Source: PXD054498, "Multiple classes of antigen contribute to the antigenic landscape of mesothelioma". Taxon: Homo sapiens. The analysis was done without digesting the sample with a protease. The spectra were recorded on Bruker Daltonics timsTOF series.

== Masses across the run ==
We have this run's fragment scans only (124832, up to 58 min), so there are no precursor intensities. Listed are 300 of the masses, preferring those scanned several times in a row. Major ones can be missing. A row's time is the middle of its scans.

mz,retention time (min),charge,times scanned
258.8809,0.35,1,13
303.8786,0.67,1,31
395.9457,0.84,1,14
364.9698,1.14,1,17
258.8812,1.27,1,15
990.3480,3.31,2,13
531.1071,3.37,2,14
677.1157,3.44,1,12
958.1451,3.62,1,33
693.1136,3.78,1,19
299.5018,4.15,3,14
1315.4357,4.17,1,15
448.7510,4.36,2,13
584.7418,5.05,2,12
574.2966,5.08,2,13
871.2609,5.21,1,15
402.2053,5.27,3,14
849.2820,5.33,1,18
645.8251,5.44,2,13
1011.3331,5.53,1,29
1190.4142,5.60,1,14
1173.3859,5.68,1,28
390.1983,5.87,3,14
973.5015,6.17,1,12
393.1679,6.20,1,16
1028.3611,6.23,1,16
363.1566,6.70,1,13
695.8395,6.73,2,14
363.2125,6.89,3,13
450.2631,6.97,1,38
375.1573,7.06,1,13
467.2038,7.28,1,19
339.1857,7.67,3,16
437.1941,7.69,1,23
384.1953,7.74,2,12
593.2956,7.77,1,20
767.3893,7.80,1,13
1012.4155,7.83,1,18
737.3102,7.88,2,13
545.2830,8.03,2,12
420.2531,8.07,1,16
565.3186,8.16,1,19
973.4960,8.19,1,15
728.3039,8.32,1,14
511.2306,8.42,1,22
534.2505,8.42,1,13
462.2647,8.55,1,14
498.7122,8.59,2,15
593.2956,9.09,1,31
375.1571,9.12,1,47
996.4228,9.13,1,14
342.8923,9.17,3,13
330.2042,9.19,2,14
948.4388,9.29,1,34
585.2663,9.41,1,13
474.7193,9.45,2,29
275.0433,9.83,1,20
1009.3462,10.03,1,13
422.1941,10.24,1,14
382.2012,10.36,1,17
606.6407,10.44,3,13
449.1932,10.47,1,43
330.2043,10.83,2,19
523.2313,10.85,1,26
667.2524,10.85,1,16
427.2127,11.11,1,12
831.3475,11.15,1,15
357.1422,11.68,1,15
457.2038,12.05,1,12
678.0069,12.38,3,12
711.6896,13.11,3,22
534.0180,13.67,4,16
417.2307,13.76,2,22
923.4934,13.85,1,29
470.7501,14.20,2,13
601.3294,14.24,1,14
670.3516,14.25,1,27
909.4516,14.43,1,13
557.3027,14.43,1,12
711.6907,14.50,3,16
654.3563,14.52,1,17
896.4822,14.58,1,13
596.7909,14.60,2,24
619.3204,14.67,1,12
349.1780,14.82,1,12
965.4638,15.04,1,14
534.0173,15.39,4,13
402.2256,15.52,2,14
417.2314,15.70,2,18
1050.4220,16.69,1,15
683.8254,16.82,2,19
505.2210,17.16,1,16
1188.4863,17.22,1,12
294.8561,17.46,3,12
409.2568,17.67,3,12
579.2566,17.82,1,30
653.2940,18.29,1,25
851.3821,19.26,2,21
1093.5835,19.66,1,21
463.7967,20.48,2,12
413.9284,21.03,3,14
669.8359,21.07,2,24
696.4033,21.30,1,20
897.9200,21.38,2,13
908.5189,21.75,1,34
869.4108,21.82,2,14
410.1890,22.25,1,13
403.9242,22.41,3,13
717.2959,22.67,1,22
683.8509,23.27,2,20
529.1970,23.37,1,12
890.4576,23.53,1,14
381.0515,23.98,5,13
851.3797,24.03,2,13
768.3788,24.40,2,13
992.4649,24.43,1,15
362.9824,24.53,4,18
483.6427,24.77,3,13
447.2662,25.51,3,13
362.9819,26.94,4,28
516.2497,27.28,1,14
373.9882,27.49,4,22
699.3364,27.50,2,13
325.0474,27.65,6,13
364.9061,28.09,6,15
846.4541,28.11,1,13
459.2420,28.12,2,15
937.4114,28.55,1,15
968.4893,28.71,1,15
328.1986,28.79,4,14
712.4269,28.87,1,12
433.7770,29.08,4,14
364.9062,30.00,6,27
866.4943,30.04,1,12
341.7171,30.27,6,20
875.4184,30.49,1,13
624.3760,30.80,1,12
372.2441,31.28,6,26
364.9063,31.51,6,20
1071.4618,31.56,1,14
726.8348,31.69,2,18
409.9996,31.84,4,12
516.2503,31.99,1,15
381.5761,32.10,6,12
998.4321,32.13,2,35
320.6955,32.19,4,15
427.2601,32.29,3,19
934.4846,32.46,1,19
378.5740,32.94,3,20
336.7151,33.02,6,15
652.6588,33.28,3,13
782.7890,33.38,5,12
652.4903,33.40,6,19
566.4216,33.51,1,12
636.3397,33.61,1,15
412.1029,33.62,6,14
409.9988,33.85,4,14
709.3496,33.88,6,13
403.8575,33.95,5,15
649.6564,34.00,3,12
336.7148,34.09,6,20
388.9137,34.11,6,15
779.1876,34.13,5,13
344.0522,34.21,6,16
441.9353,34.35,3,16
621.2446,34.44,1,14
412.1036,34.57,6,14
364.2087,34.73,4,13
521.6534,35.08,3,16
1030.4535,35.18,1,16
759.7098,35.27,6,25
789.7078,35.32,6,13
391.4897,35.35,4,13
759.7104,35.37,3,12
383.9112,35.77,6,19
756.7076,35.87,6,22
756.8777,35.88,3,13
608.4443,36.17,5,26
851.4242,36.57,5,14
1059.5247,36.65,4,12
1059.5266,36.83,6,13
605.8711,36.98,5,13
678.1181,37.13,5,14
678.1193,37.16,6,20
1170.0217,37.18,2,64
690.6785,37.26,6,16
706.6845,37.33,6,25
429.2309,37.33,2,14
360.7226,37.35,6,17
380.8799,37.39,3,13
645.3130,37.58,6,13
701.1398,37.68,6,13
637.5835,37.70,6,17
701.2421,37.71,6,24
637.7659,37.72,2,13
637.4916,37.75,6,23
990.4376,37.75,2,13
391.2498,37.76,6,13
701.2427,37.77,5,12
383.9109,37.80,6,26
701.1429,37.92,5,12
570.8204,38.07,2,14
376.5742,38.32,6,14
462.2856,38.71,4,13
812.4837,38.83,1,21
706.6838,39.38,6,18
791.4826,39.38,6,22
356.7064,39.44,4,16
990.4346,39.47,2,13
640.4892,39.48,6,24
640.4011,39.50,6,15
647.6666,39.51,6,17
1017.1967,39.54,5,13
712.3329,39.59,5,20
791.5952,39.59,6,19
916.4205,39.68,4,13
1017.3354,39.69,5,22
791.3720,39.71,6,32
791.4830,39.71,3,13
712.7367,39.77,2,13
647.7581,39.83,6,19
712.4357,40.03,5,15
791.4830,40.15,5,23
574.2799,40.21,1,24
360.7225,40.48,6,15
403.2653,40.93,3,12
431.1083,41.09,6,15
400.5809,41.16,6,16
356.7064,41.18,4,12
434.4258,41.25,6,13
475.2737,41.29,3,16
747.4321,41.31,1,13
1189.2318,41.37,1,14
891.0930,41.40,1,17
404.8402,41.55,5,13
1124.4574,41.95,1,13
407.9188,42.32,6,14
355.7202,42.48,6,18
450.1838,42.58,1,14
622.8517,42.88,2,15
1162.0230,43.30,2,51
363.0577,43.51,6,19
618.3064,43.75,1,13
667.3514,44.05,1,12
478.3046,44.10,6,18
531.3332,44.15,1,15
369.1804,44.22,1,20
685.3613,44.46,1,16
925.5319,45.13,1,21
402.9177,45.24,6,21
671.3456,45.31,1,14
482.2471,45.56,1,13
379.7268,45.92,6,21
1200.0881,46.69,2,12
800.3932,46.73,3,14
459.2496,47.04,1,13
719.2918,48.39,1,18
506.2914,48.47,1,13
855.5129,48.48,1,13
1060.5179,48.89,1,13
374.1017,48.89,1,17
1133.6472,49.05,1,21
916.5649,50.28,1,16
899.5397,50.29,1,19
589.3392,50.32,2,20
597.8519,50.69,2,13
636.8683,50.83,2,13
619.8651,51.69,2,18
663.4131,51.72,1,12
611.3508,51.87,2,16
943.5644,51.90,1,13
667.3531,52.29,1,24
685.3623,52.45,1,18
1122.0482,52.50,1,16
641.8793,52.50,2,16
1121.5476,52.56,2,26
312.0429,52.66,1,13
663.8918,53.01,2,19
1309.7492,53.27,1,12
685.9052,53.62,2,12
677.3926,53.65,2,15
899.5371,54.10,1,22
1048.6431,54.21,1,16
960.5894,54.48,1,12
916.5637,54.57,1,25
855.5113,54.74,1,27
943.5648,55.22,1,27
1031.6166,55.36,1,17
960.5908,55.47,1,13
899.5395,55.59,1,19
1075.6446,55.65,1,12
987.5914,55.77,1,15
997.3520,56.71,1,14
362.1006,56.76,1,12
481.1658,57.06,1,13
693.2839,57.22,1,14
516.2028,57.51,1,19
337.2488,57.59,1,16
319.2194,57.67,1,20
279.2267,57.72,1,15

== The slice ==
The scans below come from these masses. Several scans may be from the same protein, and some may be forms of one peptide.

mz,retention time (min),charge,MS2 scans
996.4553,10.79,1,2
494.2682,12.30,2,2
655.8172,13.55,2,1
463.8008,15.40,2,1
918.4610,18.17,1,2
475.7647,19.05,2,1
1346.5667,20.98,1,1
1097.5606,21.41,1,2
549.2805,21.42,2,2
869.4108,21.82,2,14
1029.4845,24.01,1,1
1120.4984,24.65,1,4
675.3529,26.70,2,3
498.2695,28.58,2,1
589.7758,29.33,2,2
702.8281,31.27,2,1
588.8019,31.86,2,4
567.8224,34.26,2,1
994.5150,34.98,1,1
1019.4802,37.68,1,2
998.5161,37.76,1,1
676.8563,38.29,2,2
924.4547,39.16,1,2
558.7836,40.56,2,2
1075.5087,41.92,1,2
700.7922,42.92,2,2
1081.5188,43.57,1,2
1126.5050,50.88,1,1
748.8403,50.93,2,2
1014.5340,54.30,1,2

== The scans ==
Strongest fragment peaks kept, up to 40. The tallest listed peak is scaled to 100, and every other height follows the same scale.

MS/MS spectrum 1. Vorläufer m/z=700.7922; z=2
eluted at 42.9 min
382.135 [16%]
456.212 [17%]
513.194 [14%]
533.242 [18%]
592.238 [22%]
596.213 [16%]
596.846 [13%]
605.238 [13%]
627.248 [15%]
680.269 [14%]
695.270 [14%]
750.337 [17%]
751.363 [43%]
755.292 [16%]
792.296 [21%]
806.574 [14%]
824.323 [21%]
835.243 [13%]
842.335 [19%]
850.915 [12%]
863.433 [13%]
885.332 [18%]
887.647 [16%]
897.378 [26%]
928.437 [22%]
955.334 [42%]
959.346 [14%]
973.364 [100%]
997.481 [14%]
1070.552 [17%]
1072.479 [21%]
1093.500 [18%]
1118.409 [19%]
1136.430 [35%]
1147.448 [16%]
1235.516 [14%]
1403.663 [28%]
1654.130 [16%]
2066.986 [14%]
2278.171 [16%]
Matches:
1. YYDANQSMYVF - almost certain
Annotation: 513.19 (b4+); 627.25 (b5+); 755.29 (b6+); 842.34 (b7+); 973.36 (b8+); 1136.43 (b9+); 1235.52 (b10+); 824.32 (b7-H2O+); 955.33 (b8-H2O+); 1118.41 (b9-H2O+); 382.14 (internal SMY)

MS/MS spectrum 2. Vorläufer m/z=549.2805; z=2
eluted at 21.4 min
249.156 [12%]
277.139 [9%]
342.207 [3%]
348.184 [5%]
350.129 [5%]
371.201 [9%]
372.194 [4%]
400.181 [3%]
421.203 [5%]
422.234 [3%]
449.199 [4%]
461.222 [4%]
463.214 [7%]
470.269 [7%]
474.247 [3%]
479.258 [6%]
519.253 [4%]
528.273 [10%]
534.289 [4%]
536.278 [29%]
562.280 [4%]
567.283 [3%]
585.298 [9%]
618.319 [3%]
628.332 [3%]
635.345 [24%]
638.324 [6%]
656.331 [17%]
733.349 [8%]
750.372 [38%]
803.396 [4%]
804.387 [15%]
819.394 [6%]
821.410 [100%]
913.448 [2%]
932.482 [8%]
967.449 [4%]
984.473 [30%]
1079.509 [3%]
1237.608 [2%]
Matches:
1. LYADVGGKQF - almost certain
Annotation: 422.23 (y3+); 479.26 (y4+); 536.28 (y5+); 635.35 (y6+); 750.37 (y7+); 821.41 (y8+); 984.47 (y9+); 348.18 (b3+); 463.21 (b4+); 562.28 (b5+); 932.48 (b9+); 519.25 (y5-NH3+); 618.32 (y6-NH3+); 733.35 (y7-NH3+); 803.40 (y8-H2O+); 804.39 (y8-NH3+); 967.45 (y9-NH3+); 249.16 (a2+); 534.29 (a5+); 342.21 (internal VGGK); 350.13 (internal YAD); 371.20 (internal GGKQ); 449.20 (internal YADV)

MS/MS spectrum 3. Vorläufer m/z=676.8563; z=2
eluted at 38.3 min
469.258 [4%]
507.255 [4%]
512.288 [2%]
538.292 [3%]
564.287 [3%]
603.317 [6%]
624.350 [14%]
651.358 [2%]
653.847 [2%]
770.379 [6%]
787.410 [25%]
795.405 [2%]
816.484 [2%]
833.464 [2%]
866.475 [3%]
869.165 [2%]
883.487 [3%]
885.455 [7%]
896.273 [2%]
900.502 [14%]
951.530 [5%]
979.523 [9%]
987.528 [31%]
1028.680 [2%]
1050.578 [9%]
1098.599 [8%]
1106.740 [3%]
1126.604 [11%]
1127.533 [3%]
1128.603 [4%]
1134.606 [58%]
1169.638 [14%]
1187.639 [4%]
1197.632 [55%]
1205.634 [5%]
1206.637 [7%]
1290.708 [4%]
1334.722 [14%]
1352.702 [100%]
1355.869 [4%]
Matches:
1. FAFSLYRQLAH - almost certain
Annotation: 624.35 (y5+); 787.41 (y6+); 900.50 (y7+); 987.53 (y8+); 1134.61 (y9+); 1205.63 (y10+); 603.32 (y10++); 885.46 (b7+); 507.26 (b8++); 1126.60 (b9+); 1197.63 (b10+); 770.38 (y6-NH3+); 883.49 (y7-NH3+); 1187.64 (y10-H2O+); 1098.60 (a9+); 1169.64 (a10+); 1352.70 (precursor+); 1206.64 (y10+ 13C)

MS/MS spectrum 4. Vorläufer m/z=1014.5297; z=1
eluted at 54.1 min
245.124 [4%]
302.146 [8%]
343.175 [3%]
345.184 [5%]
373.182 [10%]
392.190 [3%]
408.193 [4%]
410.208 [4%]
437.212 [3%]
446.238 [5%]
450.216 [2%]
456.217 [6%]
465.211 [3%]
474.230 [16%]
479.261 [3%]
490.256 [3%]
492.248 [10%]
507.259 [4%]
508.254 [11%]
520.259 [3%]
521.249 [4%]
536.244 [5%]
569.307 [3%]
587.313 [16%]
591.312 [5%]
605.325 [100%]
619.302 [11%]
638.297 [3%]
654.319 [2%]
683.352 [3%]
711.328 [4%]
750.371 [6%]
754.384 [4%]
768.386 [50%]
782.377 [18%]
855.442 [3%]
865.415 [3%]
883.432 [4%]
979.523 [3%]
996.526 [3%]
Matches:
1. FVYPFGATL - almost certain
Annotation: 605.33 (y6+); 768.39 (y7+); 410.21 (b3+); 507.26 (b4+); 654.32 (b5+); 711.33 (b6+); 782.38 (b7+); 883.43 (b8+); 490.26 (y5-H2O+); 587.31 (y6-H2O+); 750.37 (y7-H2O+); 865.42 (b8-H2O+); 479.26 (a4+); 683.35 (a6+); 754.38 (a7+); 855.44 (a8+); 996.53 (precursor-H2O+); 245.12 (internal PF); 302.15 (internal PFG); 373.18 (internal PFGA); 408.19 (internal YPF); 465.21 (internal YPFG); 474.23 (internal PFGAT)

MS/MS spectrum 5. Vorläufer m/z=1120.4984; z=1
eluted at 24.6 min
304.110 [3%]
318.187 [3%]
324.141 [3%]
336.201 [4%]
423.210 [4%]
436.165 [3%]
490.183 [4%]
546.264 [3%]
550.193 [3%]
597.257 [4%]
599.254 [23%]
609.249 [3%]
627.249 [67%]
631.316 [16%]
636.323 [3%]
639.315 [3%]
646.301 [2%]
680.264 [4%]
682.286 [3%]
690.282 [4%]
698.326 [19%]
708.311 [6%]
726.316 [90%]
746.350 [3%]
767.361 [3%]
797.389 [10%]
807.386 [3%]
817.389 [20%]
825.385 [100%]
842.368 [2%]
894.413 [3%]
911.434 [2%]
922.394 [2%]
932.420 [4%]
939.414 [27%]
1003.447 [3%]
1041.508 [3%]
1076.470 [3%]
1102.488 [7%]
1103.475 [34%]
Matches:
1. STDWHVVNY - almost certain
Annotation: 631.32 (y5+); 817.39 (y6+); 932.42 (y7+); 304.11 (b3+); 627.25 (b5+); 726.32 (b6+); 825.39 (b7+); 708.31 (b6-H2O+); 922.39 (b8-NH3+); 599.25 (a5+); 698.33 (a6+); 797.39 (a7+); 1102.49 (precursor-H2O+); 1103.48 (precursor-NH3+); 324.14 (internal WH); 336.20 (internal HVV); 423.21 (internal WHV)

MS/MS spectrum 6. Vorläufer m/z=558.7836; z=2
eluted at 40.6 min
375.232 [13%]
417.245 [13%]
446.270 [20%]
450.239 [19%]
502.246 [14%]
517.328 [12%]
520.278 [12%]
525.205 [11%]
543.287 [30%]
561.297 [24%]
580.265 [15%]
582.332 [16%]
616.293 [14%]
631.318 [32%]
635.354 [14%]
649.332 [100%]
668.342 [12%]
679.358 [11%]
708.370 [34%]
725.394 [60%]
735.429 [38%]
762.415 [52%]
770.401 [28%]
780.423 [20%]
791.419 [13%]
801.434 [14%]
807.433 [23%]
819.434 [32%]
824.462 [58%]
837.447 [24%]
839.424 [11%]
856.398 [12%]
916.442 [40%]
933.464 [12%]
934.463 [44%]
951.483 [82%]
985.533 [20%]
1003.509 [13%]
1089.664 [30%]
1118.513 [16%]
Matches:
1. EYVKFIGNF - almost certain
Annotation: 450.24 (y4+); 725.39 (y6+); 824.46 (y7+); 520.28 (b4+); 780.42 (b6+); 837.45 (b7+); 951.48 (b8+); 580.27 (y5-NH3+); 708.37 (y6-NH3+); 807.43 (y7-NH3+); 649.33 (b5-H2O+); 762.42 (b6-H2O+); 819.43 (b7-H2O+); 933.46 (b8-H2O+); 934.46 (b8-NH3+); 375.23 (internal VKF); 446.27 (internal KFIG)

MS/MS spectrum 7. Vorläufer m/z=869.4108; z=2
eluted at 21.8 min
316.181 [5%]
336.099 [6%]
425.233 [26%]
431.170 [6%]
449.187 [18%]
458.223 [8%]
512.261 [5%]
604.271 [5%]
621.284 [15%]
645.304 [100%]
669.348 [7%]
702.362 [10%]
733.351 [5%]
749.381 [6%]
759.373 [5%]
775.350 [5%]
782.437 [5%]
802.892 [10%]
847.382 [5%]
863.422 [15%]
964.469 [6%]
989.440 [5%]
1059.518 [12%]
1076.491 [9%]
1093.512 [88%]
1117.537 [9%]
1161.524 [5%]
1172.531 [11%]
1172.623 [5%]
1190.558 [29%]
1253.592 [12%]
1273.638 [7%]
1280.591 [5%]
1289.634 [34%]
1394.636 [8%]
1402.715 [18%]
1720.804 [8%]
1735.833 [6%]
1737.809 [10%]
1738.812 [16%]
Matches: not identified

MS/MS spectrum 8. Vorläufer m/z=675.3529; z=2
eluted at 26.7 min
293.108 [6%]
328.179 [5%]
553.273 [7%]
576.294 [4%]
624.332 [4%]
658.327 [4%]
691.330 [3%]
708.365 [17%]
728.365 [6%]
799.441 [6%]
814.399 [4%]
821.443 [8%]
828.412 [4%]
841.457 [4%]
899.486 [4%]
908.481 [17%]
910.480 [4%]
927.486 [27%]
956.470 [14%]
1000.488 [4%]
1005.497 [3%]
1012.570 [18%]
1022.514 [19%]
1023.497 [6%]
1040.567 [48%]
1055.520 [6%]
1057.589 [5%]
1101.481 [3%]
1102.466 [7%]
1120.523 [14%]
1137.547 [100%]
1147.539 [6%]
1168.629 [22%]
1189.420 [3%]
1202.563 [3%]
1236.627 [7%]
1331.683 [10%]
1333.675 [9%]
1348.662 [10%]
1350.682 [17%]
Matches:
1. LVDNSIRELQY - almost certain
Annotation: 708.37 (y5+); 821.44 (y6+); 908.48 (y7+); 1022.51 (y8+); 1137.55 (y9+); 1236.63 (y10+); 927.49 (b8+); 1040.57 (b9+); 1168.63 (b10+); 293.11 (y2-NH3+); 691.33 (y5-NH3+); 1005.50 (y8-NH3+); 1120.52 (y9-NH3+); 624.33 (b6-H2O+); 899.49 (a8+); 1012.57 (a9+)

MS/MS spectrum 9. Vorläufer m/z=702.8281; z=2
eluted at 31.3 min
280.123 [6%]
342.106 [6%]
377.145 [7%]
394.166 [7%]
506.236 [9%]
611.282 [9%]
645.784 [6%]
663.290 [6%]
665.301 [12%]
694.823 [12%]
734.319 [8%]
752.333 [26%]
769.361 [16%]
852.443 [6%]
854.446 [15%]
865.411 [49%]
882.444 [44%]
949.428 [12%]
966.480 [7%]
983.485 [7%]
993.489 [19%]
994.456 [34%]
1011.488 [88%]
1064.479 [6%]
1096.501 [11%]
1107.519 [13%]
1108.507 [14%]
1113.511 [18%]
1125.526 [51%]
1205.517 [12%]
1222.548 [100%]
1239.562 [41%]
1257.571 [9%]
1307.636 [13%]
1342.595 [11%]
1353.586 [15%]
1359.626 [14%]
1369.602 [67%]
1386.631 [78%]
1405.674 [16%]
Matches:
1. QYSRFSLENNF - almost certain
Annotation: 280.12 (y2+); 394.17 (y3+); 1113.51 (y9+); 769.36 (b6+); 882.44 (b7+); 1011.49 (b8+); 506.24 (b8++); 1125.53 (b9+); 1239.56 (b10+); 377.15 (y3-NH3+); 1096.50 (y9-NH3+); 665.30 (b5-NH3+); 752.33 (b6-NH3+); 865.41 (b7-NH3+); 993.49 (b8-H2O+); 994.46 (b8-NH3+); 1107.52 (b9-H2O+); 1108.51 (b9-NH3+); 1222.55 (b10-NH3+); 611.28 (b10-H2O++); 854.45 (a7+); 983.49 (a8+)

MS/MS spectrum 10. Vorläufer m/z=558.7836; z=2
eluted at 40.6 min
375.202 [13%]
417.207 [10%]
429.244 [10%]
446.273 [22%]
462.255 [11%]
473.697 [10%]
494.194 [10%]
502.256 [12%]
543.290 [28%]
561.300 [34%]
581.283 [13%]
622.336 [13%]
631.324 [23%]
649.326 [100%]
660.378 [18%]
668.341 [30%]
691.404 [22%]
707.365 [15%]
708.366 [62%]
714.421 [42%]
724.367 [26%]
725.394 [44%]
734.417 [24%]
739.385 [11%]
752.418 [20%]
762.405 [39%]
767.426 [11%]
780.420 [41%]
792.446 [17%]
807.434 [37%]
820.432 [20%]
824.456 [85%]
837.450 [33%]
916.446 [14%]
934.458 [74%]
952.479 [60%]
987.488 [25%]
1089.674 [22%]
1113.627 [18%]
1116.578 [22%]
The same precursor as scan 6 and at about the same time. Recurring here: that scan's b6+, b7+, y6+ and y7+.
Matches:
1. EYVKFIGNF - almost certain
Annotation: 725.39 (y6+); 824.46 (y7+); 780.42 (b6+); 837.45 (b7+); 708.37 (y6-NH3+); 807.43 (y7-NH3+); 502.26 (b4-H2O+); 649.33 (b5-H2O+); 762.41 (b6-H2O+); 820.43 (b7-NH3+); 934.46 (b8-NH3+); 1116.58 (precursor+); 446.27 (internal KFIG)

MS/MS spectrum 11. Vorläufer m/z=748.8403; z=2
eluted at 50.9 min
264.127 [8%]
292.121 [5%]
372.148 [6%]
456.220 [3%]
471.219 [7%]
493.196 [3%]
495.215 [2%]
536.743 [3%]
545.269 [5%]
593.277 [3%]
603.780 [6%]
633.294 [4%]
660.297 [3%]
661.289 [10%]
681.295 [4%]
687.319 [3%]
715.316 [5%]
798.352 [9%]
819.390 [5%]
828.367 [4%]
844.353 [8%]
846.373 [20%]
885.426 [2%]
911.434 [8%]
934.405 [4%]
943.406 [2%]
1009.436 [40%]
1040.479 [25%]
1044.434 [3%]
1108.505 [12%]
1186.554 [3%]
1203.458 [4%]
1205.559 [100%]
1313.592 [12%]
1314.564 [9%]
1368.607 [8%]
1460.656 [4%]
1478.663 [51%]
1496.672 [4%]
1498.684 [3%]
Matches:
1. QYPVYWDHLEF - almost certain
Annotation: 545.27 (y4+); 660.30 (y5+); 846.37 (y6+); 1009.44 (y7+); 1108.51 (y8+); 1205.56 (y9+); 1368.61 (y10+); 828.37 (y6-H2O+); 471.22 (b4-NH3+); 633.29 (b5-H2O+); 934.41 (b7-H2O+); 1313.59 (b10-H2O+); 1314.56 (b10-NH3+); 1496.67 (precursor+); 495.22 (internal DHLE); 661.29 (internal PVYWD); 798.35 (internal PVYWDH)

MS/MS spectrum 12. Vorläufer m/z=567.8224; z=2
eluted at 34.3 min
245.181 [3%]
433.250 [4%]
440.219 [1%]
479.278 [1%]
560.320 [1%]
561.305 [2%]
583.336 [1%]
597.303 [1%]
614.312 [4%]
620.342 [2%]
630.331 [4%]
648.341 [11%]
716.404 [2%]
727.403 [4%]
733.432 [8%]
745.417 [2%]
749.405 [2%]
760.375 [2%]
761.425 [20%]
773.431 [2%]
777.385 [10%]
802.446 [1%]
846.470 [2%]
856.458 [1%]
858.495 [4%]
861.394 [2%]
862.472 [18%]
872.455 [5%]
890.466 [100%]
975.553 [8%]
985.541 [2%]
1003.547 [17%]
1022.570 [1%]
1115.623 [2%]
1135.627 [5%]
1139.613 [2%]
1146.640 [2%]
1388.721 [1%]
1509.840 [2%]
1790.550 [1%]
Matches:
1. LYRQSLEII - almost certain
Annotation: 245.18 (y2+); 858.50 (y7+); 433.25 (b3+); 561.31 (b4+); 648.34 (b5+); 761.43 (b6+); 890.47 (b7+); 1003.55 (b8+); 630.33 (b5-H2O+); 872.46 (b7-H2O+); 985.54 (b8-H2O+); 620.34 (a5+); 733.43 (a6+); 862.47 (a7+); 975.55 (a8+)

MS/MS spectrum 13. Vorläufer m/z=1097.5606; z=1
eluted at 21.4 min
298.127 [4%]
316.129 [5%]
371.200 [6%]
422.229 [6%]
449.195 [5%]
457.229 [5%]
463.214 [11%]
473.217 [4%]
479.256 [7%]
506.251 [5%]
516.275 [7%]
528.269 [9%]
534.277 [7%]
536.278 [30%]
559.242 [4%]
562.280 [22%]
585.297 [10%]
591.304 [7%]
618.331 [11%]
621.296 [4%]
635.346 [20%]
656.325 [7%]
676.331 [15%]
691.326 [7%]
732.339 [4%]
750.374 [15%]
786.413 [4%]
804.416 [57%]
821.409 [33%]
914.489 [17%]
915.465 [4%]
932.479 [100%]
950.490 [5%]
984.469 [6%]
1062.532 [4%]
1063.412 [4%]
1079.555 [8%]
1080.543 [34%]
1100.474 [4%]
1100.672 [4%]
Same neutral mass as scan 2, at another charge and at about the same time. The peaks in common include that scan's b5+, b9+, y4+, y5+, y6+, y7+, y8+ and y9+.
Matches:
1. LYADVGGKQF - almost certain
Annotation: 479.26 (y4+); 536.28 (y5+); 635.35 (y6+); 750.37 (y7+); 821.41 (y8+); 984.47 (y9+); 463.21 (b4+); 562.28 (b5+); 676.33 (b7+); 804.42 (b8+); 932.48 (b9+); 786.41 (b8-H2O+); 1079.56 (precursor-H2O+); 371.20 (internal GGKQ); 449.20 (internal YADV)

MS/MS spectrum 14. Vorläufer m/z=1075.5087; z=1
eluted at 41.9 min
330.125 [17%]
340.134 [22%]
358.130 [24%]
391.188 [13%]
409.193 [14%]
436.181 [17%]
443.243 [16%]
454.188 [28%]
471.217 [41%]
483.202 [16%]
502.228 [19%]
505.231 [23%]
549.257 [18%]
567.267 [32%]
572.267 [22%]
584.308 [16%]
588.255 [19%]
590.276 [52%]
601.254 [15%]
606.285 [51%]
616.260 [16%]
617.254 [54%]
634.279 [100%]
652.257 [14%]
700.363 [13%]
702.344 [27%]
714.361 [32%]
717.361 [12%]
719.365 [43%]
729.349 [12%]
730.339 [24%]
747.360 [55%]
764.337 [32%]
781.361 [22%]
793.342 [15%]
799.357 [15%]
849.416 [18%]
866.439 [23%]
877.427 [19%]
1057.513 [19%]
Matches:
1. YINGGELFY - almost certain
Annotation: 799.36 (y7+); 391.19 (b3+); 505.23 (b5+); 634.28 (b6+); 747.36 (b7+); 616.26 (b6-H2O+); 617.25 (b6-NH3+); 729.35 (b7-H2O+); 730.34 (b7-NH3+); 606.29 (a6+); 719.37 (a7+); 358.13 (internal NGGE)

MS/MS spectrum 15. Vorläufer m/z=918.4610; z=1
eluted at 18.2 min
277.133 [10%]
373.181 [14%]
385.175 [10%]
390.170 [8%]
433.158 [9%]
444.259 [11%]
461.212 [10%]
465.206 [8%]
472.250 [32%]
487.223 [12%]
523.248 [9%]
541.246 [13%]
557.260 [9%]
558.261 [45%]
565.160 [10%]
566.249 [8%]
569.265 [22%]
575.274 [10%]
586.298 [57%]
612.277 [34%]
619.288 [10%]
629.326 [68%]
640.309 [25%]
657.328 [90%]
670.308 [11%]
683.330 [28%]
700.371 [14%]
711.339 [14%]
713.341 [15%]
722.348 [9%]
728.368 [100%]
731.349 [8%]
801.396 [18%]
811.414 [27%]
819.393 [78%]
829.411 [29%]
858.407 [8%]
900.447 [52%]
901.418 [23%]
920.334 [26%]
Matches:
1. VPFQNAATA - almost certain
Annotation: 575.27 (y6+); 722.35 (y7+); 819.39 (y8+); 472.25 (b4+); 586.30 (b5+); 657.33 (b6+); 728.37 (b7+); 829.41 (b8+); 557.26 (y6-H2O+); 801.40 (y8-H2O+); 569.27 (b5-NH3+); 640.31 (b6-NH3+); 711.34 (b7-NH3+); 811.41 (b8-H2O+); 444.26 (a4+); 700.37 (a7+); 900.45 (precursor-H2O+); 901.42 (precursor-NH3+); 373.18 (internal PFQ); 385.18 (internal QNAA); 390.17 (internal FQN); 461.21 (internal FQNA); 487.22 (internal PFQN); 558.26 (internal PFQNA)

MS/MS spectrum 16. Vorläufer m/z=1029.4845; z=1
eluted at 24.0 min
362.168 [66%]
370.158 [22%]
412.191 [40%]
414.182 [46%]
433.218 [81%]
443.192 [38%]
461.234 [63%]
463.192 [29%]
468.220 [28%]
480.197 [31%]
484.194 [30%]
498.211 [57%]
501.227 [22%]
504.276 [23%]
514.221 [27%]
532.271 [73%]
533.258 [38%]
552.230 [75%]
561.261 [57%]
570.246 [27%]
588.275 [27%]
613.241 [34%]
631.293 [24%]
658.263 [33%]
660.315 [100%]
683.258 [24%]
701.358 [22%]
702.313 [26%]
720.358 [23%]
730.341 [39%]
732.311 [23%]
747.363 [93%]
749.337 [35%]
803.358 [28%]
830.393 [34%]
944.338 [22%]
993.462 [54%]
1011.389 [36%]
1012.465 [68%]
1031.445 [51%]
Matches:
1. FVDVAQSTY - almost certain
Annotation: 370.16 (y3+); 498.21 (y4+); 362.17 (b3+); 461.23 (b4+); 532.27 (b5+); 747.36 (b7+); 480.20 (y4-H2O+); 552.23 (y5-NH3+); 730.34 (b7-NH3+); 830.39 (b8-H2O+); 504.28 (a5+); 1012.47 (precursor-NH3+)

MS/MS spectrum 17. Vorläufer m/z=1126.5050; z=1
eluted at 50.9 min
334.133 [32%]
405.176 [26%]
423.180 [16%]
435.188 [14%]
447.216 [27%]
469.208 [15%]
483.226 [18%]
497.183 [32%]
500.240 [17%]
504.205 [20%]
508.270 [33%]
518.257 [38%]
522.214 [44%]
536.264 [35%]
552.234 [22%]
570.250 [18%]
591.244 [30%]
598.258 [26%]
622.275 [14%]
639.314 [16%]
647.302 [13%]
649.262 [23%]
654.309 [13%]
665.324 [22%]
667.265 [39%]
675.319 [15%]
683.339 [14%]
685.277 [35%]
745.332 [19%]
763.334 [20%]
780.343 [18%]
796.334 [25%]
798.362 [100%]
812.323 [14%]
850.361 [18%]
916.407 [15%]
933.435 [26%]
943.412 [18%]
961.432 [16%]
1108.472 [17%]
Matches:
1. IYSTAFDYF - almost certain
Annotation: 591.24 (y4+); 763.33 (y6+); 850.36 (y7+); 536.26 (b5+); 683.34 (b6+); 798.36 (b7+); 961.43 (b8+); 745.33 (y6-H2O+); 447.22 (b4-H2O+); 518.26 (b5-H2O+); 665.32 (b6-H2O+); 780.34 (b7-H2O+); 943.41 (b8-H2O+); 508.27 (a5+); 933.44 (a8+); 423.18 (internal YSTA); 435.19 (internal TAFD)

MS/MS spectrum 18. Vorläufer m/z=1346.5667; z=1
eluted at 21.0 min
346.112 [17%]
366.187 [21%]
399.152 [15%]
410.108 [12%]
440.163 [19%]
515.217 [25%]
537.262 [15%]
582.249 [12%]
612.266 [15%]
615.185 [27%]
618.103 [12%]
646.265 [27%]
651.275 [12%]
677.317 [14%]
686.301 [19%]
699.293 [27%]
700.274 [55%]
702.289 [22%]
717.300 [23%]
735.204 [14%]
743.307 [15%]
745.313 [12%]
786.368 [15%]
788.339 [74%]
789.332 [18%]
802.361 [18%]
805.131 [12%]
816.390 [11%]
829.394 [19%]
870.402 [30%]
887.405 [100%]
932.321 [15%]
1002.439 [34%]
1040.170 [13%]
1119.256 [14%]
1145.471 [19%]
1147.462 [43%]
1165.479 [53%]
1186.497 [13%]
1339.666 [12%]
Matches:
1. TTEDAQAAVDYY - almost certain
Annotation: 646.27 (b6+); 717.30 (b7+); 788.34 (b8+); 887.41 (b9+); 1002.44 (b10+); 1165.48 (b11+); 699.29 (b7-H2O+); 700.27 (b7-NH3+); 789.33 (b8+ 13C)

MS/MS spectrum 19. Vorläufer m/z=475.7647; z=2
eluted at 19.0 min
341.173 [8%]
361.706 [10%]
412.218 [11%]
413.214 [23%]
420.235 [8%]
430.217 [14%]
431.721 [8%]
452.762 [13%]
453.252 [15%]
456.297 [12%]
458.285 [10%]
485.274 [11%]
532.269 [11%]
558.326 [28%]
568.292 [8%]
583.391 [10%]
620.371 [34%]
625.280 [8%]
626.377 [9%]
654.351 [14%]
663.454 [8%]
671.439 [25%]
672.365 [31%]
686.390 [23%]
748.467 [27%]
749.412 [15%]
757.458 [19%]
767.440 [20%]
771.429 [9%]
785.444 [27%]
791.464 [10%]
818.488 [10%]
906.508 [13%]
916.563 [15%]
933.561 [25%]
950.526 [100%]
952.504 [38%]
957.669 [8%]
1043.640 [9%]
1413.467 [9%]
Matches:
1. DSKVKNLF - almost certain
Annotation: 620.37 (y5+); 748.47 (y6+); 558.33 (b5+); 672.37 (b6+); 785.44 (b7+); 412.22 (b4-H2O+); 654.35 (b6-H2O+); 767.44 (b7-H2O+); 757.46 (a7+); 950.53 (precursor+)

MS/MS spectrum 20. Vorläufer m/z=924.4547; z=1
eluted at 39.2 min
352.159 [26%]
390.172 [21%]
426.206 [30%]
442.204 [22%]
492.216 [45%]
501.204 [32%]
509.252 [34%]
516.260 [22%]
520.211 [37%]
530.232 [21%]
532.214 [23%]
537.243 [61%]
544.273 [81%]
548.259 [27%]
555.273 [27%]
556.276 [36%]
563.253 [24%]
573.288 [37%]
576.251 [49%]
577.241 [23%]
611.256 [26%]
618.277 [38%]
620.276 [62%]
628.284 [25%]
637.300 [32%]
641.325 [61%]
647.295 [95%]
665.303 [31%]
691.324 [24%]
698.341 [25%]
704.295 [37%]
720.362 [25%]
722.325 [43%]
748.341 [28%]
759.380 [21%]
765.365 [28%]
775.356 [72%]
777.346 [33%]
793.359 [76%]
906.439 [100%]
Matches:
1. FGFGQGAGAL - almost certain
Annotation: 516.26 (y6+); 573.29 (y7+); 720.36 (y8+); 352.16 (b3+); 537.24 (b5+); 665.30 (b7+); 722.33 (b8+); 793.36 (b9+); 556.28 (y7-NH3+); 520.21 (b5-NH3+); 576.25 (b6-H2O+); 577.24 (b6-NH3+); 647.30 (b7-H2O+); 704.30 (b8-H2O+); 775.36 (b9-H2O+); 509.25 (a5+); 637.30 (a7+); 765.37 (a9+); 906.44 (precursor-H2O+); 390.17 (internal GFGQ)

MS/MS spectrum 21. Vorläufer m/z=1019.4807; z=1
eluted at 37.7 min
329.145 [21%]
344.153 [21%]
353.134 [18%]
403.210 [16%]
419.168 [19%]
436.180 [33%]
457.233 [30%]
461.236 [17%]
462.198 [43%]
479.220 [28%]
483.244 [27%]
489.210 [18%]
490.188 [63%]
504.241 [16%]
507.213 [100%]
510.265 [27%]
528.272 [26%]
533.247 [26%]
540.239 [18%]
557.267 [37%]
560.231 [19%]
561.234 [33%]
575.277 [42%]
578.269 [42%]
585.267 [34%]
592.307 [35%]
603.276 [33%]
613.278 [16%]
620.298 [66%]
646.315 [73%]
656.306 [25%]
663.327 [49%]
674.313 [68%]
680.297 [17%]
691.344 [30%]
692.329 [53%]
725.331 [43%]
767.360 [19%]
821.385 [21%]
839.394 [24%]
Matches:
1. YSANAIAFY - almost certain
Annotation: 329.15 (y2+); 436.18 (b4+); 507.21 (b5+); 620.30 (b6+); 691.34 (b7+); 839.39 (y8-NH3+); 489.21 (b5-H2O+); 490.19 (b5-NH3+); 603.28 (b6-NH3+); 674.31 (b7-NH3+); 821.39 (b8-NH3+); 479.22 (a5+); 592.31 (a6+); 344.15 (internal SANA)

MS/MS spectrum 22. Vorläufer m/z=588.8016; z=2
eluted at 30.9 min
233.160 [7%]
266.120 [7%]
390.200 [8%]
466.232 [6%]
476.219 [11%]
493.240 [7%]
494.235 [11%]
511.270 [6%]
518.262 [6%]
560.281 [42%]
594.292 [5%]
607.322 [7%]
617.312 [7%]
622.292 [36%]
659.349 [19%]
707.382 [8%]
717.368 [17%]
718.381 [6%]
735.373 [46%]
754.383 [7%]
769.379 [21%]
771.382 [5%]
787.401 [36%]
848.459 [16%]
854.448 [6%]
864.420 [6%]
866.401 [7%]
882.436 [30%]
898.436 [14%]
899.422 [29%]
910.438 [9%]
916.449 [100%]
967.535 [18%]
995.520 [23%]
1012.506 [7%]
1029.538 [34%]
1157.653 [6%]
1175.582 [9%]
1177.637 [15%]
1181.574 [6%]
Matches:
1. FLEQVHQLY - almost certain
Annotation: 560.28 (y4+); 659.35 (y5+); 787.40 (y6+); 916.45 (y7+); 1029.54 (y8+); 390.20 (b3+); 518.26 (b4+); 617.31 (b5+); 754.38 (b6+); 882.44 (b7+); 995.52 (b8+); 898.44 (y7-H2O+); 899.42 (y7-NH3+); 1012.51 (y8-NH3+); 864.42 (b7-H2O+); 233.16 (a2+); 854.45 (a7+); 967.54 (a8+); 266.12 (internal HQ); 494.24 (internal EQVH)

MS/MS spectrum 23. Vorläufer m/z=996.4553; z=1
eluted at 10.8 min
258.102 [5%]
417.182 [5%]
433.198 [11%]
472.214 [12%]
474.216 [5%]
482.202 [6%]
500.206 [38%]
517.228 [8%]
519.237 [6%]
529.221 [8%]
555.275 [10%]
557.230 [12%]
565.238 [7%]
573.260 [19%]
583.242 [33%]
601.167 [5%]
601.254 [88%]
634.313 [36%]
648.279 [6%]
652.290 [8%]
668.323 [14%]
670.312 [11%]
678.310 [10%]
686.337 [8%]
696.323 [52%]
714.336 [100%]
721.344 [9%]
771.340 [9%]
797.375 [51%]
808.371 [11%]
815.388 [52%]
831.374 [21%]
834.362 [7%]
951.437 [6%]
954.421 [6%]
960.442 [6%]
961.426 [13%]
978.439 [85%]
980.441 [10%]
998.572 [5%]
Matches:
1. TSSSHTLTY - almost certain
Annotation: 634.31 (y5+); 721.34 (y6+); 808.37 (y7+); 500.21 (b5+); 601.25 (b6+); 714.34 (b7+); 815.39 (b8+); 482.20 (b5-H2O+); 583.24 (b6-H2O+); 696.32 (b7-H2O+); 797.38 (b8-H2O+); 472.21 (a5+); 573.26 (a6+); 686.34 (a7+); 978.44 (precursor-H2O+)

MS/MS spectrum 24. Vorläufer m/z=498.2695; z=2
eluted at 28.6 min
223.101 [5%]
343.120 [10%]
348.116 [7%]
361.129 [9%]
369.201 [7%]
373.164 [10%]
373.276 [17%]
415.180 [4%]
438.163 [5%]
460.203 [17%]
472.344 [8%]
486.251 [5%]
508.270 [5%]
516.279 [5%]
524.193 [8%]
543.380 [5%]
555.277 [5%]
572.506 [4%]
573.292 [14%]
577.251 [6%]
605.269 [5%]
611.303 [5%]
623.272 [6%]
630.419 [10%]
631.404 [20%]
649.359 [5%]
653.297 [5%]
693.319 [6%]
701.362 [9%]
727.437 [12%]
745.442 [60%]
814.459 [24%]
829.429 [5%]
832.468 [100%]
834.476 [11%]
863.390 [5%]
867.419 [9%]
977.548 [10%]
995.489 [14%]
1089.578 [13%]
Matches:
1. YSDSAVLKL - almost certain
Annotation: 373.28 (y3+); 472.34 (y4+); 543.38 (y5+); 745.44 (y7+); 832.47 (y8+); 524.19 (b5+); 814.46 (y8-H2O+); 348.12 (b3-H2O+); 361.13 (internal SDSA); 373.16 (internal DSAV)

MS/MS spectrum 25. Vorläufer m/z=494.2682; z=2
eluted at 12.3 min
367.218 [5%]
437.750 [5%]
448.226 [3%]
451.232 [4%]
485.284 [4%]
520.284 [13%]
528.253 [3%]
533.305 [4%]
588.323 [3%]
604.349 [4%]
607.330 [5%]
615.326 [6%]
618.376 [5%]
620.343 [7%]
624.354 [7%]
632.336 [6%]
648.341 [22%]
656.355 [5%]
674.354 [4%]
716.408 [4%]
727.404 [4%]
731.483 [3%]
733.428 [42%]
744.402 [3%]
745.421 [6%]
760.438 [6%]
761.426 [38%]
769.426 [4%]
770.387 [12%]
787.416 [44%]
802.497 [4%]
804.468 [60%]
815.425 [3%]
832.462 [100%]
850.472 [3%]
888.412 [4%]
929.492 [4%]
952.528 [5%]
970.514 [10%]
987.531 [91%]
Against scan 3, this peptide measures about 365.18 Da lighter. Shared peaks include scan 3's y5+ and y6+. Shifted by that mass: that scan's b7+ to 520.28 (b4+ here), b9+ to 761.43 (b6+ here), b10+ to 832.46 (b7+ here).
Matches:
1. SLYRQLAH - almost certain
Annotation: 624.35 (y5+); 787.42 (y6+); 520.28 (b4+); 648.34 (b5+); 761.43 (b6+); 832.46 (b7+); 451.23 (y4-NH3+); 607.33 (y5-NH3+); 770.39 (y6-NH3+); 744.40 (b6-NH3+); 620.34 (a5+); 733.43 (a6+); 804.47 (a7+); 987.53 (precursor+); 448.23 (internal YRQ)

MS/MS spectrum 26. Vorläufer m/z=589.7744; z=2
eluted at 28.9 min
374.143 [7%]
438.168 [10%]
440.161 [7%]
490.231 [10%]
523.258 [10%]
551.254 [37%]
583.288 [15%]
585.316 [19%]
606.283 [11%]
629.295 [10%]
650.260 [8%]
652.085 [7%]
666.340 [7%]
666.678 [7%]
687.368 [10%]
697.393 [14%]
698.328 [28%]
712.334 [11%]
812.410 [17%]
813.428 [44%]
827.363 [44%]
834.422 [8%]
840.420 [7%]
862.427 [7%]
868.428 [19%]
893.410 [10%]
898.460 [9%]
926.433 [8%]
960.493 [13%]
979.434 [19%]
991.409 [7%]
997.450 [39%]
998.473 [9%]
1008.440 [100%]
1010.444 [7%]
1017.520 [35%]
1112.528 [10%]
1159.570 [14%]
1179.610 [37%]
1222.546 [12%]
Matches:
1. AVDGQHLFEY - highly likely
Annotation: 893.41 (y7+); 1008.44 (y8+); 868.43 (b8+); 997.45 (b9+); 991.41 (y8-NH3+); 979.43 (b9-H2O+); 490.23 (b9-H2O++); 438.17 (internal DGQH)

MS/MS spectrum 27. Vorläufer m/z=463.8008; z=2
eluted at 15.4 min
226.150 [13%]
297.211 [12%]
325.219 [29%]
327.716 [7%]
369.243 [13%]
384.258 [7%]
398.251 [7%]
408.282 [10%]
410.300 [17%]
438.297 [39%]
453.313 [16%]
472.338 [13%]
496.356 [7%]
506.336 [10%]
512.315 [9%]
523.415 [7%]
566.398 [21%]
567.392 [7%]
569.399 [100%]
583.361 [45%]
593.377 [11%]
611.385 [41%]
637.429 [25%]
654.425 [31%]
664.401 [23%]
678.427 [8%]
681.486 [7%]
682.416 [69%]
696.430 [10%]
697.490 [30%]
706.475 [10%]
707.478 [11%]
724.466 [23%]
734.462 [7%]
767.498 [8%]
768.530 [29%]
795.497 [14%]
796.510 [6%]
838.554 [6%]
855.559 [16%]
Matches:
1. ASAKPKVLL - almost certain
Annotation: 472.34 (y4+); 569.40 (y5+); 697.49 (y6+); 768.53 (y7+); 855.56 (y8+); 583.36 (b6+); 682.42 (b7+); 795.50 (b8+); 398.25 (b8++); 838.55 (y8-NH3+); 664.40 (b7-H2O+); 654.43 (a7+); 767.50 (a8+); 226.15 (internal KP); 325.22 (internal PKV); 438.30 (internal PKVL); 453.31 (internal KPKV); 796.51 (b8+ 13C)

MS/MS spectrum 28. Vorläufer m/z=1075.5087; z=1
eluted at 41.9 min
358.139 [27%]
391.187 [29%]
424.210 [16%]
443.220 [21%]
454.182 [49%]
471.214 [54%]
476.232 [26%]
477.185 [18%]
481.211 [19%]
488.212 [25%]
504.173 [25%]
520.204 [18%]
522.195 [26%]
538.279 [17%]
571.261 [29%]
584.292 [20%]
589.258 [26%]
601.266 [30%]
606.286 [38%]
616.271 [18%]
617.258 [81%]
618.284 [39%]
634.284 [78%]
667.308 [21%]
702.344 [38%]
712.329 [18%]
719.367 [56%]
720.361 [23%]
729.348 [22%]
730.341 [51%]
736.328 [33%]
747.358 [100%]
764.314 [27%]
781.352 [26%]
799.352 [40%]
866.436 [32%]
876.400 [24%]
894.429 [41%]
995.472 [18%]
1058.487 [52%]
The same precursor as scan 14 and at about the same time. Shared peaks include scan 14's b3+, b6+, b7+ and y7+.
Matches:
1. YINGGELFY - almost certain
Annotation: 571.26 (y4+); 799.35 (y7+); 391.19 (b3+); 634.28 (b6+); 747.36 (b7+); 894.43 (b8+); 667.31 (y6-H2O+); 781.35 (y7-H2O+); 488.21 (b5-NH3+); 616.27 (b6-H2O+); 617.26 (b6-NH3+); 729.35 (b7-H2O+); 730.34 (b7-NH3+); 876.40 (b8-H2O+); 606.29 (a6+); 719.37 (a7+); 866.44 (a8+); 1058.49 (precursor-NH3+); 720.36 (a7+ 13C)

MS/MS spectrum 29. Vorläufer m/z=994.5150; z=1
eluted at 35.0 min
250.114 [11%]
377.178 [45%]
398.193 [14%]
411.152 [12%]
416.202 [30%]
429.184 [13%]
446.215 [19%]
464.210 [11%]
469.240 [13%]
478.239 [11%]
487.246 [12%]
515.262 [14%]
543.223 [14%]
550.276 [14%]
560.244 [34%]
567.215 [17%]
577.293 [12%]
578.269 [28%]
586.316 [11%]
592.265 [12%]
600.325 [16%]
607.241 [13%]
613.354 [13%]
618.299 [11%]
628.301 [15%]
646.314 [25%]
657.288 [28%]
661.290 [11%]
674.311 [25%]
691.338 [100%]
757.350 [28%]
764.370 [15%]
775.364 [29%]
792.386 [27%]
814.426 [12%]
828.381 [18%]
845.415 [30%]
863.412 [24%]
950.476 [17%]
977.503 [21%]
Matches:
1. NYVSNITAI - almost certain
Annotation: 377.18 (b3+); 464.21 (b4+); 691.34 (b6+); 792.39 (b7+); 863.41 (b8+); 600.33 (y6-H2O+); 560.24 (b5-H2O+); 674.31 (b6-NH3+); 775.36 (b7-NH3+); 845.42 (b8-H2O+); 250.11 (a2+); 977.50 (precursor-NH3+)

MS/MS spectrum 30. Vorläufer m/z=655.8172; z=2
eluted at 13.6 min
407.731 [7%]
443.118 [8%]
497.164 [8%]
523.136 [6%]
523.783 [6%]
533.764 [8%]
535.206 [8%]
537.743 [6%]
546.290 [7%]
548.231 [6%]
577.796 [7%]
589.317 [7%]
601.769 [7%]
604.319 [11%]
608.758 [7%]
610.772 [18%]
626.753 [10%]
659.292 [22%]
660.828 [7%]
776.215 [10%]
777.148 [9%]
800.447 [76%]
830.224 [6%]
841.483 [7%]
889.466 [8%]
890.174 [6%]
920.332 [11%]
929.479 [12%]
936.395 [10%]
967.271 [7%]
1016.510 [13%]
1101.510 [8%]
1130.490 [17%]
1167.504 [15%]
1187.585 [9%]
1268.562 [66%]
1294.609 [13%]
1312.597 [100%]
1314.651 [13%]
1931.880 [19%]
Matches: unassigned

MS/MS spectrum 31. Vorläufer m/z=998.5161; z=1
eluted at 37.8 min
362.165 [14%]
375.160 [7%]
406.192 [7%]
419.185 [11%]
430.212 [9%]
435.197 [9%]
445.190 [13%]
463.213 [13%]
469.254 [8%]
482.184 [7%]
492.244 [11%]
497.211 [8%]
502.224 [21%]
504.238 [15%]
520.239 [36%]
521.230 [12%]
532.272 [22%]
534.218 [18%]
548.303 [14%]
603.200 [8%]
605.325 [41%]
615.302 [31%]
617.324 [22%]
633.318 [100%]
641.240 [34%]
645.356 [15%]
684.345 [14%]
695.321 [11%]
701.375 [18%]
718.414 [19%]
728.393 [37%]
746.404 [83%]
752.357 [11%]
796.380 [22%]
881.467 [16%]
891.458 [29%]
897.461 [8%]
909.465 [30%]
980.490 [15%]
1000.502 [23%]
Matches:
1. TPYTGILYA - almost certain
Annotation: 897.46 (y8+); 362.17 (b3+); 463.21 (b4+); 520.24 (b5+); 633.32 (b6+); 746.40 (b7+); 909.47 (b8+); 502.22 (b5-H2O+); 615.30 (b6-H2O+); 728.39 (b7-H2O+); 891.46 (b8-H2O+); 492.24 (a5+); 605.33 (a6+); 718.41 (a7+); 881.47 (a8+); 980.49 (precursor-H2O+); 419.19 (internal PYTG); 532.27 (internal PYTGI); 645.36 (internal PYTGIL)

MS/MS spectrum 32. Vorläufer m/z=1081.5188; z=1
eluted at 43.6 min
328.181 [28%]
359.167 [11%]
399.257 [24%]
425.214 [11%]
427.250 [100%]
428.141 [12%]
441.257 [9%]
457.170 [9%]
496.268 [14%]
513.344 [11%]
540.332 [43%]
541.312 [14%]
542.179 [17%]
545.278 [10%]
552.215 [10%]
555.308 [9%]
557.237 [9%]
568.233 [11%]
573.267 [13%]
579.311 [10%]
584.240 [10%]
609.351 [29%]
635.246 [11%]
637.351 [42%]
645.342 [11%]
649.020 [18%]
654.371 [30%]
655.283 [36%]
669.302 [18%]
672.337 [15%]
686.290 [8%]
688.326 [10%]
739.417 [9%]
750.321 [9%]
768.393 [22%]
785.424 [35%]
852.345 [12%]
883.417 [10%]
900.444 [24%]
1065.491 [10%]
Matches:
1. IVDVINMDY - almost certain
Annotation: 428.14 (y3+); 542.18 (y4+); 655.28 (y5+); 328.18 (b3+); 427.25 (b4+); 540.33 (b5+); 654.37 (b6+); 785.42 (b7+); 900.44 (b8+); 852.35 (y7-NH3+); 637.35 (b6-NH3+); 768.39 (b7-NH3+); 883.42 (b8-NH3+); 399.26 (a4+); 359.17 (internal INM)

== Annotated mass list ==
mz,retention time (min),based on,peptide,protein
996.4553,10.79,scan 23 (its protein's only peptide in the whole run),TSSSHTLTY,NPTN (rests on one peptide)
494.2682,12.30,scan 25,SLYRQLAH,SERPINA1
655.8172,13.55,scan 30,unknown,-
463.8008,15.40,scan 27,ASAKPKVLL,SAMHD1
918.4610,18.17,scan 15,VPFQNAATA,HAPSTR1
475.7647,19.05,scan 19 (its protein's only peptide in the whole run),DSKVKNLF,RANBP2 (rests on one peptide)
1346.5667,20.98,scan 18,TTEDAQAAVDYY,MATR3
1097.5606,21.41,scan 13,LYADVGGKQF,SSR4
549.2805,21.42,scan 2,LYADVGGKQF,SSR4
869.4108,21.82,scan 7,unknown,-
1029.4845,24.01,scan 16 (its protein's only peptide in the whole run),FVDVAQSTY,SESTD1 (rests on one peptide)
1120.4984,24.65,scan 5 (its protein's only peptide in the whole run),STDWHVVNY,DOCK11 (rests on one peptide)
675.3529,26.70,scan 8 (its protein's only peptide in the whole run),LVDNSIRELQY,CARD8 (rests on one peptide)
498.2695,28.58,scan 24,YSDSAVLKL,MATR3
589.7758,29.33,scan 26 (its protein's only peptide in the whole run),AVDGQHLFEY,LGALS9 (rests on one peptide)
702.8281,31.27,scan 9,QYSRFSLENNF,STAT1
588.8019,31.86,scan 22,FLEQVHQLY,STAT1
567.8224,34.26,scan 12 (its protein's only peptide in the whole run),LYRQSLEII,MCL1 (rests on one peptide)
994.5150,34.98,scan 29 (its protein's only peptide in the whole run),NYVSNITAI,DISP1 (rests on one peptide)
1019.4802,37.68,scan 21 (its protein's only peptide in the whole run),YSANAIAFY,NAGK (rests on one peptide)
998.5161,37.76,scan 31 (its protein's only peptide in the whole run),TPYTGILYA,GART (rests on one peptide)
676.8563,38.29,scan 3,FAFSLYRQLAH,SERPINA1
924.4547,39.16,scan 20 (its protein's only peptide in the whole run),FGFGQGAGAL,CSRP1 (rests on one peptide)
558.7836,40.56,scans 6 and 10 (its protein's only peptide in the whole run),EYVKFIGNF,CLOCK (rests on one peptide)
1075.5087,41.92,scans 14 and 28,YINGGELFY,SGK1
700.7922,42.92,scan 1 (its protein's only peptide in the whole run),YYDANQSMYVF,FBXO42 (rests on one peptide)
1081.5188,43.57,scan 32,IVDVINMDY,SAMHD1
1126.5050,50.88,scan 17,IYSTAFDYF,PI4KAP1 (or a close relative)
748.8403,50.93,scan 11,QYPVYWDHLEF,SPG21
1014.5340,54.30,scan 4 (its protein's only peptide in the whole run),FVYPFGATL,IFT52 (rests on one peptide)

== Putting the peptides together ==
- Scans 3 and 25: 2 peptides of Alpha-1-antitrypsin (SERPINA1, P01009). These scans cover residues 57-67 of its 418 residues.
- Scans 9 and 22: 2 peptides of Signal transducer and activator of transcription 1-alpha/beta (STAT1, P42224). These scans cover residues 14-22 and 67-77 of its 750 residues.
- Scans 18 and 24: 2 peptides of Matrin-3 (MATR3, P43243). These scans cover residues 443-454 and 508-516 of its 847 residues.
- Scans 27 and 32: 2 peptides of Deoxynucleoside triphosphate triphosphohydrolase SAMHD1 (SAMHD1, Q9Y3Z3). These scans cover residues 481-489 and 499-507 of its 626 residues.